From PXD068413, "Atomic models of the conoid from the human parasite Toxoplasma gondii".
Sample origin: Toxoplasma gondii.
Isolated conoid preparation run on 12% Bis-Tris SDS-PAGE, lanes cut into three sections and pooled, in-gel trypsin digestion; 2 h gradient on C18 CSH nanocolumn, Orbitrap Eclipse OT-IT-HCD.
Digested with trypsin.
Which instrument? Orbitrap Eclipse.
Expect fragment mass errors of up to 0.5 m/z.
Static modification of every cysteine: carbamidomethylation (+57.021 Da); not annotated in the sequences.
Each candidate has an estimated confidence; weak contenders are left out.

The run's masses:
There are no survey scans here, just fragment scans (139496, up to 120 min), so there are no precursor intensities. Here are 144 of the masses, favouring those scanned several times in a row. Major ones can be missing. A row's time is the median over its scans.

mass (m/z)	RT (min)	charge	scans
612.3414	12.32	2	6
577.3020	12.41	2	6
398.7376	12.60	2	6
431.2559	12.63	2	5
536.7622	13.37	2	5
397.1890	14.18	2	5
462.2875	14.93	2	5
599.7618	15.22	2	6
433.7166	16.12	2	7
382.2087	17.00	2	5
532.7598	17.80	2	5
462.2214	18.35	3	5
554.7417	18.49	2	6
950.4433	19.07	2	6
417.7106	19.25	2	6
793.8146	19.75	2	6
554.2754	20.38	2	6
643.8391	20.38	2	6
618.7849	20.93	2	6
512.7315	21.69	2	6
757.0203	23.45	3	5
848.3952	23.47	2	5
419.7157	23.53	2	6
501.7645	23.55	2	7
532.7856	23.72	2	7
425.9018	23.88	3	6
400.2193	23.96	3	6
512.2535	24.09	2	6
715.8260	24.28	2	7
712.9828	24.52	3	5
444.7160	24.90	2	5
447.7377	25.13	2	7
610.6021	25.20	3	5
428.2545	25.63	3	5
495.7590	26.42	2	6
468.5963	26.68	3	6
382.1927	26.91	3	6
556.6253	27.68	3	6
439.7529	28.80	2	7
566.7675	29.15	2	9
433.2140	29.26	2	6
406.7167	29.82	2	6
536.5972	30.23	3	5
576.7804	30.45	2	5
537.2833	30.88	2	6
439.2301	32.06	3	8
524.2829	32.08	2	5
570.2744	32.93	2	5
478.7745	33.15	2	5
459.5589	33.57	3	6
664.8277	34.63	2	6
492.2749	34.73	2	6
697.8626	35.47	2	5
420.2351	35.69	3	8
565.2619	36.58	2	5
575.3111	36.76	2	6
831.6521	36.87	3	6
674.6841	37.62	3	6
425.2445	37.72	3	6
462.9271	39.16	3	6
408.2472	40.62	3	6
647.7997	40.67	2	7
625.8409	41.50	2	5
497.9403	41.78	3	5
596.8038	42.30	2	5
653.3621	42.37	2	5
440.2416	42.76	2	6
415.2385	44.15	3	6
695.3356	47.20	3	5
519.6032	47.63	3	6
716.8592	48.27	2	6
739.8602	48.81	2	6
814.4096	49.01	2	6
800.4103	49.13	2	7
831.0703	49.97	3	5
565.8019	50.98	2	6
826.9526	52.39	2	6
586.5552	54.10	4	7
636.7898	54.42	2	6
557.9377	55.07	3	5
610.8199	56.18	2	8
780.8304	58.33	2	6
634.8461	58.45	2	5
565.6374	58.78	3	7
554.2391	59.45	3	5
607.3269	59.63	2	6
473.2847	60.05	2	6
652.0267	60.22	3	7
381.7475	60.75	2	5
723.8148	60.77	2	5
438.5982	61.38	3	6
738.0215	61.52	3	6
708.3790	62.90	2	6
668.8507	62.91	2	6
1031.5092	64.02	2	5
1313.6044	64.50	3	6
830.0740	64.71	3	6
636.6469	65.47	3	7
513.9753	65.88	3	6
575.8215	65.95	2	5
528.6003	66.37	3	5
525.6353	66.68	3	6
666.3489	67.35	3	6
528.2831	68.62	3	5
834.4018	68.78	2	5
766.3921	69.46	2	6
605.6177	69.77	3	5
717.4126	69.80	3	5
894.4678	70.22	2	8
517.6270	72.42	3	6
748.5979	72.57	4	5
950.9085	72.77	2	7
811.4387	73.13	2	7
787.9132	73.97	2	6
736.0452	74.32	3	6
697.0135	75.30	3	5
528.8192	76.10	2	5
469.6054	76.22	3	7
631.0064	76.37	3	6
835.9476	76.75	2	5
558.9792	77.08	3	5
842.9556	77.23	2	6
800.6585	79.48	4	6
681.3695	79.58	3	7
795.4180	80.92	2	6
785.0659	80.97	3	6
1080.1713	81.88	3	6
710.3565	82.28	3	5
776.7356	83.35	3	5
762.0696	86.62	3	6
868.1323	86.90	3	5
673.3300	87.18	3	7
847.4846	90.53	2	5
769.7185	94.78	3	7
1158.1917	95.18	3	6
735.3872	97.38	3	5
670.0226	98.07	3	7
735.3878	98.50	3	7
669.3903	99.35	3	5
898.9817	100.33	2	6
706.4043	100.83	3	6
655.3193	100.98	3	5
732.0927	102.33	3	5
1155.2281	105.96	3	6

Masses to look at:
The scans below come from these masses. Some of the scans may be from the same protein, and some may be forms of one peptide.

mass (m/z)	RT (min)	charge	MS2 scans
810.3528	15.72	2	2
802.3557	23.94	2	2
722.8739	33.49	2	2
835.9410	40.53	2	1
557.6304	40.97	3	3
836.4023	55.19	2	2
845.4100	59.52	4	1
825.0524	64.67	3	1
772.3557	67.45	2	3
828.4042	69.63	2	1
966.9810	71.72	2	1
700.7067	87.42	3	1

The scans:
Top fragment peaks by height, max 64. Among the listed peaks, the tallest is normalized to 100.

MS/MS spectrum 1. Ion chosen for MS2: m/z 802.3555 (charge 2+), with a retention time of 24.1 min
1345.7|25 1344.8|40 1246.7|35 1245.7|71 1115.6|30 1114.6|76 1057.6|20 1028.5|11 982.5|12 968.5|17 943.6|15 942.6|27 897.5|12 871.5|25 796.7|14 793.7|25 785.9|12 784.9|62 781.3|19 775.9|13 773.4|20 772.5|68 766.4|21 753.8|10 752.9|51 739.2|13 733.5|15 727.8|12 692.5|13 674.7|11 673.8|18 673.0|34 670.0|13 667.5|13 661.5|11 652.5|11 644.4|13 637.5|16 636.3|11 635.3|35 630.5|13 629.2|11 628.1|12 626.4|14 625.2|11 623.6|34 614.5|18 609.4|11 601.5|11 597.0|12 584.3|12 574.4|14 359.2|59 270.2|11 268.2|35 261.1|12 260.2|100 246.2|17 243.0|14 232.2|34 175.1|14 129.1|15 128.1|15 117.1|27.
What each peak is: y5 = 635.3, y6 = 772.5, y7 = 871.5, y8 = 942.6, y9 = 1057.6, y10 = 1114.6, y11 = 1245.7, y11++ = 623.6, y12 = 1344.8, y12++ = 673.0, y13++ = 752.9, b2 = 260.2, b3 = 359.2, b7 = 733.5, b6-H2O = 644.4, a2 = 232.2, precursor-H2O++ = 793.7, y5 isotope = 636.3, y6 isotope = 773.4, y8 isotope = 943.6, y10 isotope = 1115.6, y11 isotope = 1246.7, y12 isotope = 1345.7
Peptide call: VCVMGDAVHCEQAK
Confidence in the match: 99%
Source protein: Ribosomal protein (RPL10A, A0A125YJN7)

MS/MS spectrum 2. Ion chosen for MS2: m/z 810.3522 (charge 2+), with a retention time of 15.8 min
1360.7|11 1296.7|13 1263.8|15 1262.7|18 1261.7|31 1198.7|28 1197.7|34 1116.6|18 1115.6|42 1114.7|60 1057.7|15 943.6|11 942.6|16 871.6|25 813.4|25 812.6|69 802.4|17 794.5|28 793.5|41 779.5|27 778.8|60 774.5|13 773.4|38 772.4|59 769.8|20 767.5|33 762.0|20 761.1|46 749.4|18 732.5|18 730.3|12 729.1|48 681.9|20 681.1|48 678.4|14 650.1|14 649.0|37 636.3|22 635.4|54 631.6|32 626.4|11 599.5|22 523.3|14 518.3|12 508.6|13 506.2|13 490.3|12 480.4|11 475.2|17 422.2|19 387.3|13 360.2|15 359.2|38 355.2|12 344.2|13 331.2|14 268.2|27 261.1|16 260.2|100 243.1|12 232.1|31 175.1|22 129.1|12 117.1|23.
Against scan 1, the neutral mass is about 15.99 Da heavier. The peaks in common include that scan's b2, b3, y5, y6, y7, y8, y9 and y10. Shifted by that mass, divided by the ion's charge: that scan's b7 to 749.4, y11 to 1261.7, y11++ to 631.6, y12 to 1360.7, y12++ to 681.1.
What each peak is: y4 = 475.2, y5 = 635.4, y6 = 772.4, y7 = 871.6, y8 = 942.6, y9 = 1057.7, y10 = 1114.7, y11 = 1261.7, y11++ = 631.6, y12 = 1360.7, y12++ = 681.1, y13++ = 761.1, b2 = 260.2, b3 = 359.2, b4 = 506.2, b6 = 678.4, b7 = 749.4, y1-H2O = 129.1, a2 = 232.1, a3 = 331.2, y5 isotope = 636.3, y6 isotope = 773.4, y8 isotope = 943.6, y10 isotope = 1115.6, y11 isotope = 1262.7
Peptide call: VCVM(ox)GDAVHCEQAK
Confidence in the match: 99%
Source protein: Ribosomal protein (RPL10A, A0A125YJN7)

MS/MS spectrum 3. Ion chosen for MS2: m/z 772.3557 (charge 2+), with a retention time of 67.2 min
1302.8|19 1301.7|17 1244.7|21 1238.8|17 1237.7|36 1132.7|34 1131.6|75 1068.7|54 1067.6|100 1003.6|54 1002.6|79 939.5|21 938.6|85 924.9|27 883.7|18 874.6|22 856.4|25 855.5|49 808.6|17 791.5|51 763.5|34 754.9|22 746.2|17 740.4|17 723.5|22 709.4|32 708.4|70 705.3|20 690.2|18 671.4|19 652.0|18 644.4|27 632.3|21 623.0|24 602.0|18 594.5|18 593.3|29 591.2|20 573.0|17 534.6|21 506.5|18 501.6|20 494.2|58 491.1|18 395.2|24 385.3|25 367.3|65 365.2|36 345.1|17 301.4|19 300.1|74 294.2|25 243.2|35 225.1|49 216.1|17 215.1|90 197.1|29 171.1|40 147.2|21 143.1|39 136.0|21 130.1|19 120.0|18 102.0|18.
What each peak is: y1 = 147.2, y2 = 294.2, y3 = 365.2, y4 = 494.2, y5 = 593.3, y6 = 708.4, y7 = 855.5, y8 = 1002.6, y9 = 1131.6, y10 = 1244.7, y10++ = 623.0, y11 = 1301.7, b2 = 243.2, b3 = 300.1, y1-NH3 = 130.1, b2-H2O = 225.1, b4-H2O = 395.2, b6-H2O = 671.4, a1 = 102.0, a2 = 215.1, a4 = 385.3, precursor-H2O++ = 763.5, imm. F = 120.0, y6 isotope = 709.4, y7 isotope = 856.4, y8 isotope = 1003.6, y9 isotope = 1132.7
Peptide call: ELGLEFM(ox)DVEAM(ox)K
Confidence in the match: 99%
Source protein: Ribosomal protein (RPL10A, A0A125YJN7)

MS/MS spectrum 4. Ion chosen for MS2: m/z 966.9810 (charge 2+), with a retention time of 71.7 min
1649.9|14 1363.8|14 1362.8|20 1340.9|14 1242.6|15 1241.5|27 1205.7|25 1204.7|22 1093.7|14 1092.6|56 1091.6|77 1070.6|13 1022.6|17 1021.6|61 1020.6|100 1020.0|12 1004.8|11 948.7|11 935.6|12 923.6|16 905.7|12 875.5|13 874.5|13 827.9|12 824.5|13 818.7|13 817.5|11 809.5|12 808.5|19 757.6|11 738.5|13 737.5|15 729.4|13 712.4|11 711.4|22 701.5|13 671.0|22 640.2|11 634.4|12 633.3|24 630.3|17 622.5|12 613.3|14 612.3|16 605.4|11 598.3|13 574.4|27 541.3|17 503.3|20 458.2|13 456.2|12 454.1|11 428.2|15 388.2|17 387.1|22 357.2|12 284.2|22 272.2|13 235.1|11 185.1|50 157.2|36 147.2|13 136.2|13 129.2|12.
What each peak is: y1 = 147.2, y4 = 503.3, y5 = 574.4, y6 = 737.5, y7 = 808.5, y8 = 923.6, y9 = 1020.6, y10 = 1091.6, y11 = 1204.7, y13 = 1362.8, y16 = 1649.9, b2 = 185.1, b3 = 284.2, b5 = 456.2, b8 = 729.4, y1-H2O = 129.2, b8-H2O = 711.4, b9-H2O = 824.5, a2 = 157.2, a5 = 428.2, imm. Y = 136.2, b8-H2O isotope = 712.4, y7 isotope = 809.5, y9 isotope = 1021.6, y10 isotope = 1092.6, y13 isotope = 1363.8
Peptide call: ALVGDDGTIAPDAYADLQK
Confidence in the match: 99%
Source protein: START domain-containing protein (TGME49_228130, S8G6G5)

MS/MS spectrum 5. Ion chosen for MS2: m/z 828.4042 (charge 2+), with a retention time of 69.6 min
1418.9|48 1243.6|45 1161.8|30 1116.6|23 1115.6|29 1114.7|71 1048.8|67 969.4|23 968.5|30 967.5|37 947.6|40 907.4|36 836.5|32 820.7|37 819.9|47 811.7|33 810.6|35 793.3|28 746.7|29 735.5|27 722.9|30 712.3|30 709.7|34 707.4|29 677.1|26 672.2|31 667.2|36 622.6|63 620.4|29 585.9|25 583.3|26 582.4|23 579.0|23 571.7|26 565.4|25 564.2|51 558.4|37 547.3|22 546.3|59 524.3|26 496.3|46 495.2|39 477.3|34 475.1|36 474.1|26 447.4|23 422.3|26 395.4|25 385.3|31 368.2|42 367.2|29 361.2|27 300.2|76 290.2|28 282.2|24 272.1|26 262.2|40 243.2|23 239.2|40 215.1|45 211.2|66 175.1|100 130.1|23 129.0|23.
Relative to scan 3, this peptide measures about 112.10 Da heavier. The peaks in common include scan 3's b2 and b3. Moved by the same mass: scan 3's y7 to 967.5 (y8 here), y8 to 1114.7 (y9 here), y9 to 1243.6 (y10 here).
What each peak is: y3 = 422.3, y7 = 836.5, y8 = 967.5, y9 = 1114.7, y10 = 1243.6, y12++ = 707.4, b2 = 243.2, b3 = 300.2, b3-H2O = 282.2, b4-H2O = 395.4, b5-H2O = 524.3, a2 = 215.1, a3 = 272.1, y5 or y10++ = 622.6, precursor-H2O++ = 819.9, y9 isotope = 1115.6
Peptide call: ELGLEFMDVEAM(ox)KK
Confidence in the match: 95%
Source protein: Ribosomal protein (RPL10A, A0A125YJN7)

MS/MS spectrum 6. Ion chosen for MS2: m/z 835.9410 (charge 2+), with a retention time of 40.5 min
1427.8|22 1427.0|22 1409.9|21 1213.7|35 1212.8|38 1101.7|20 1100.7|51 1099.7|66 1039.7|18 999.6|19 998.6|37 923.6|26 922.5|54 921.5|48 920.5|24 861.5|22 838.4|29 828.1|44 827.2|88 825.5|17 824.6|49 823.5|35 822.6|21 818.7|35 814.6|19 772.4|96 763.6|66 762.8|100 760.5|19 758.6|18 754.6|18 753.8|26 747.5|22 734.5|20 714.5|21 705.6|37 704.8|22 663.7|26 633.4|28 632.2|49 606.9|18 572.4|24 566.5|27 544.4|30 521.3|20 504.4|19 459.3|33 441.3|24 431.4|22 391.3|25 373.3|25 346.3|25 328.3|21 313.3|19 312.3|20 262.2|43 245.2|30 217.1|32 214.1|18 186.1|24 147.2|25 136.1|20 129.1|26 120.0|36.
What each peak is: y1 = 147.2, y2 = 262.2, y3 = 391.3, y4 = 504.4, y5 = 632.2, y6 = 747.5, y7 = 861.5, y8 = 998.6, y9 = 1099.7, y10 = 1212.8, y10++ = 606.9, y11++ = 663.7, y12 = 1427.0, y13++ = 762.8, b2 = 245.2, b3 = 346.3, b4 = 459.3, b5 = 572.4, b9 = 1039.7, b12 = 1409.9, b12++ = 705.6, y1-H2O = 129.1, y3-H2O = 373.3, b3-H2O = 328.3, b4-H2O = 441.3, a2 = 217.1, a5 = 544.4, a4 or y7++ = 431.4, precursor-H2O++ = 827.2, y8 isotope = 999.6, y9 isotope = 1100.7, y10 isotope = 1213.7, y12 isotope = 1427.8
Peptide call: FPTLITHNDKLEDK
Confidence in the match: 99%
Source protein: Ribosomal protein (RPL10A, A0A125YJN7)

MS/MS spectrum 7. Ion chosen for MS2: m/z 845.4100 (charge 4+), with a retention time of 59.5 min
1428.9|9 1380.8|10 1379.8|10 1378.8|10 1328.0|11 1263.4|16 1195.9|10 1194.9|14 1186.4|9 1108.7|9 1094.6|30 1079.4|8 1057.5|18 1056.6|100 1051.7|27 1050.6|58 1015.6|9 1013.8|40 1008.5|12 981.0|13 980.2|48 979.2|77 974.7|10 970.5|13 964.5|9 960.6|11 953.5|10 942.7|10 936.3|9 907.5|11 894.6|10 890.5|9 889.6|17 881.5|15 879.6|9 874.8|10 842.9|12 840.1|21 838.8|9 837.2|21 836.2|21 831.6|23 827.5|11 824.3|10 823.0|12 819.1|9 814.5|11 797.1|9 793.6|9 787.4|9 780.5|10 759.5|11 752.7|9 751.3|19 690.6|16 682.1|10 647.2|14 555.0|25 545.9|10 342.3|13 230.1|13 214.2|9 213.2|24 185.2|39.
What each peak is: y6 = 751.3, y8 = 953.5, y9 = 1050.6, y12 = 1380.8, y13++ = 759.5, y15++ = 831.6, y18++ = 979.2, y20++ = 1079.4, y23++ = 1194.9, y24++ = 1263.4, y25++ = 1328.0, y30+++ = 1056.6, b2 = 213.2, b3 = 342.3, a2 = 185.2, y8-NH3 or y27-H2O+++ = 936.3, y9 isotope = 1051.7
Peptide call: VLEVNAVEHGSSTVPVVGSHDNTPSDEANYVR
Confidence in the match: 99%
Source protein: START domain-containing protein (TGME49_228130, S8G6G5)

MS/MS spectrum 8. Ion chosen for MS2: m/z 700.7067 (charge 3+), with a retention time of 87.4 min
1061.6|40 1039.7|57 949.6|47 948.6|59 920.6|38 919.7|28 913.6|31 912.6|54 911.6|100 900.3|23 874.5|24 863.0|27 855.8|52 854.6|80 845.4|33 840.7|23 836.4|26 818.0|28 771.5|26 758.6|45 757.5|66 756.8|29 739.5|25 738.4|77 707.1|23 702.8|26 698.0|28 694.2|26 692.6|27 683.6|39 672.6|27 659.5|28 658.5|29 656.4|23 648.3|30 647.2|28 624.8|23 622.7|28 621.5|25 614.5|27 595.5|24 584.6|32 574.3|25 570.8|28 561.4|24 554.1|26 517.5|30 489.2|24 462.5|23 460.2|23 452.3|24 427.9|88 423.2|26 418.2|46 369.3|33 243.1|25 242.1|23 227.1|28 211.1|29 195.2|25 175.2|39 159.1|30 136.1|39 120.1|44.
What each peak is: y1 = 175.2, y3 = 460.2, y4 = 561.4, y6 = 757.5, y7 = 854.6, y7++ = 427.9, y8 = 911.6, y9 = 1039.7, b4 = 423.2, b6 = 738.4, b7++ = 418.2, b8 = 948.6, b9 = 1061.6, b10++ = 595.5, b12++ = 672.6, imm. W = 159.1, y8 isotope = 912.6
Peptide call: VDHAWEPLLQGPPVTVWR
Confidence in the match: 99%
Source protein: START domain-containing protein (TGME49_228130, S8G6G5)

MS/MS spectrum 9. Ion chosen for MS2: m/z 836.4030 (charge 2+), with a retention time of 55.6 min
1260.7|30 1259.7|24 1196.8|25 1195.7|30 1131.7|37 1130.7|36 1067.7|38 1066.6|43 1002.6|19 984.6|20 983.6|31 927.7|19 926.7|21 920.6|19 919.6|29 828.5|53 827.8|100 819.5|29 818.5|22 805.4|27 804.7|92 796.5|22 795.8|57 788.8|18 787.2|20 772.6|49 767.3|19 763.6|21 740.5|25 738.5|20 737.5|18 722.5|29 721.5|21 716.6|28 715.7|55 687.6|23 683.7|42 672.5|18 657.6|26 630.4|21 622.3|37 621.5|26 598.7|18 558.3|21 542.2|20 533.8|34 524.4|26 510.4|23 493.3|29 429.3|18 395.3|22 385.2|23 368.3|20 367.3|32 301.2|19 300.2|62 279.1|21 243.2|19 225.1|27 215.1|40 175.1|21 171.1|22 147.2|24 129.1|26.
Relative to scan 5, this peptide measures about 16.00 Da heavier. Shared peaks include scan 5's b2 and b3. Shifted by that mass, divided by the ion's charge: scan 5's y8 to 983.6, y9 to 1130.7, y10 to 1259.7, y12++ to 715.7.
What each peak is: y1 = 147.2, y4 = 493.3, y5 = 622.3, y6 = 721.5, y8 = 983.6, y9 = 1130.7, y10 = 1259.7, y10++ = 630.4, y12++ = 715.7, b2 = 243.2, b3 = 300.2, b5 = 542.2, y1-H2O = 129.1, y7-NH3 = 819.5, b2-H2O = 225.1, b4-H2O = 395.3, a2 = 215.1, a4 = 385.2, y7-H2O or b7-H2O = 818.5, precursor-H2O++ = 827.8, y8 isotope = 984.6
Peptide call: ELGLEFM(ox)DVEAM(ox)KK
Confidence in the match: 99%
Source protein: Ribosomal protein (RPL10A, A0A125YJN7)

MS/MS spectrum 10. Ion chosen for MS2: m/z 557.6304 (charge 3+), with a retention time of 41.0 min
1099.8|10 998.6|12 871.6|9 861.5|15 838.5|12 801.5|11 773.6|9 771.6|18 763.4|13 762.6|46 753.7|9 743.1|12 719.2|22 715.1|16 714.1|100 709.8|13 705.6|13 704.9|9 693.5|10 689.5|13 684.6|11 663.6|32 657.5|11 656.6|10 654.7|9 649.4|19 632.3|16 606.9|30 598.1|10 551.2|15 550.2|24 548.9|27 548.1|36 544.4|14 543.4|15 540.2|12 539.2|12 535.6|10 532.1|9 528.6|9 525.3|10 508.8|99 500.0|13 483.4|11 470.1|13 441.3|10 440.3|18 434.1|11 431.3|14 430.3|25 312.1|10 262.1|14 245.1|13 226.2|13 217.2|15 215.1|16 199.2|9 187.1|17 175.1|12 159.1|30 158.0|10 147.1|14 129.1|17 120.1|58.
Same neutral mass as scan 6, at another charge and at about the same time. Recurring here: scan 6's y1, y2, y5, y7, y8, y10++, y11++ and y13++.
What each peak is: y1 = 147.1, y2 = 262.1, y5 = 632.3, y7 = 861.5, y8 = 998.6, y8++ = 500.0, y9++ = 550.2, y10++ = 606.9, y11++ = 663.6, y12++ = 714.1, y13++ = 762.6, y13+++ = 508.8, y1-H2O = 129.1, a2 = 217.2, b2 or y2-NH3 = 245.1, imm. F = 120.1
Peptide call: FPTLITHNDKLEDK
Confidence in the match: 99%
Source protein: Ribosomal protein (RPL10A, A0A125YJN7)

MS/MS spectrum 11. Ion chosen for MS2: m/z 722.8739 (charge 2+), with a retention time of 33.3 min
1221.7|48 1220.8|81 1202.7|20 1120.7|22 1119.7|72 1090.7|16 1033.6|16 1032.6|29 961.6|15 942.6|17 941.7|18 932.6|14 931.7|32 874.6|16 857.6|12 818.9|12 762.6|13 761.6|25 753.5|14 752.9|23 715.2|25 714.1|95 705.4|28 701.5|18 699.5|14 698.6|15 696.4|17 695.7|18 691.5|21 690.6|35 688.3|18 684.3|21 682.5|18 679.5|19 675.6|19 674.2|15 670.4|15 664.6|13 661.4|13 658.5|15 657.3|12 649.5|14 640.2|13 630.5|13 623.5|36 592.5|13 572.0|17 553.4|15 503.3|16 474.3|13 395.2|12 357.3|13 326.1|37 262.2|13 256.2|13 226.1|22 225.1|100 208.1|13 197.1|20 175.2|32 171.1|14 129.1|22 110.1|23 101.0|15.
What each peak is: y1 = 175.2, y2 = 262.2, y4 = 474.3, y6 = 690.6, y7 = 761.6, y8 = 874.6, y9 = 931.7, y10 = 1032.6, y11 = 1119.7, y12 = 1220.8, y13++ = 679.5, b2 = 225.1, b3 = 326.1, b7 = 684.3, y3-H2O = 357.3, y8-NH3 = 857.6, y12-H2O = 1202.7, b4-H2O = 395.2, b6-H2O = 553.4, a2 = 197.1, precursor-H2O++ = 714.1, imm. H = 110.1, y6 isotope = 691.5, y7 isotope = 762.6, y9 isotope = 932.6, y10 isotope = 1033.6, y11 isotope = 1120.7, y12 isotope = 1221.7
Peptide call: SHTSTGLASEVLSR
Confidence in the match: 99%
Source protein: START domain-containing protein (TGME49_228130, S8G6G5)

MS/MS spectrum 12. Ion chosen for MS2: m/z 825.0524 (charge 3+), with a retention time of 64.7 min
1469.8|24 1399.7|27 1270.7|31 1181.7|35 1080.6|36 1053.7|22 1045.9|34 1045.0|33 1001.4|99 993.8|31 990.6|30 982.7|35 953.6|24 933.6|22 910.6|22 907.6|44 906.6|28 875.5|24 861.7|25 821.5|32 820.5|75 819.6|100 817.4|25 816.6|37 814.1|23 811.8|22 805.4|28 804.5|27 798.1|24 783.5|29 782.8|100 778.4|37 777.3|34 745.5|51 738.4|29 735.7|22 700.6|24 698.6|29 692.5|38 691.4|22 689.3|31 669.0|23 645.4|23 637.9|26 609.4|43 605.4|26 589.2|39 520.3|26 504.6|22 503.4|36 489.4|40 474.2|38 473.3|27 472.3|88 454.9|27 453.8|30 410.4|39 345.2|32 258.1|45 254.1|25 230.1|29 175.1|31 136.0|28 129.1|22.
What each peak is: y1 = 175.1, y4 = 472.3, y5 = 609.4, y7 = 819.6, y7++ = 410.4, y8 = 982.7, y9 = 1053.7, y11 = 1270.7, y14 = 1469.8, y14++ = 735.7, y22+++ = 782.8, b2 = 129.1, y19++ or b20++ = 1001.4, imm. Y = 136.0
Peptide call: GAPCSPTSFVAGAGCAYPLHPEAR
Confidence in the match: 90%
Source protein: START domain-containing protein (TGME49_228130, S8G6G5)

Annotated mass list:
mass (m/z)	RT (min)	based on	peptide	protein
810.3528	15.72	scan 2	VCVM(ox)GDAVHCEQAK	RPL10A
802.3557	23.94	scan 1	VCVMGDAVHCEQAK	RPL10A
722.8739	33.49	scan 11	SHTSTGLASEVLSR	START domain-containing protein (S8G6G5)
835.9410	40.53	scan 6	FPTLITHNDKLEDK	RPL10A
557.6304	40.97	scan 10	FPTLITHNDKLEDK	RPL10A
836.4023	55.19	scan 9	ELGLEFM(ox)DVEAM(ox)KK	RPL10A
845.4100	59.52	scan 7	VLEVNAVEHGSSTVPVVGSHDNTPSDEANYVR	START domain-containing protein (S8G6G5)
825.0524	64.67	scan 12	GAPCSPTSFVAGAGCAYPLHPEAR	START domain-containing protein (S8G6G5)
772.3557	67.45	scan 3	ELGLEFM(ox)DVEAM(ox)K	RPL10A
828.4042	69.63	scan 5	ELGLEFMDVEAM(ox)KK	RPL10A
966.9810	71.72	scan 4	ALVGDDGTIAPDAYADLQK	START domain-containing protein (S8G6G5)
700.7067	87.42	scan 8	VDHAWEPLLQGPPVTVWR	START domain-containing protein (S8G6G5)

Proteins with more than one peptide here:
- Scans 1, 2, 3, 5, 6, 9 and 10: 4 peptides of Ribosomal protein (RPL10A, A0A125YJN7). These scans cover residues 64-91 and 133-146 of its 217 residues.
- Scans 4, 7, 8, 11 and 12: 5 peptides of START domain-containing protein (TGME49_228130, S8G6G5). These scans cover residues 20-37, 84-115, 272-290, 461-484 and 564-577 of its 761 residues.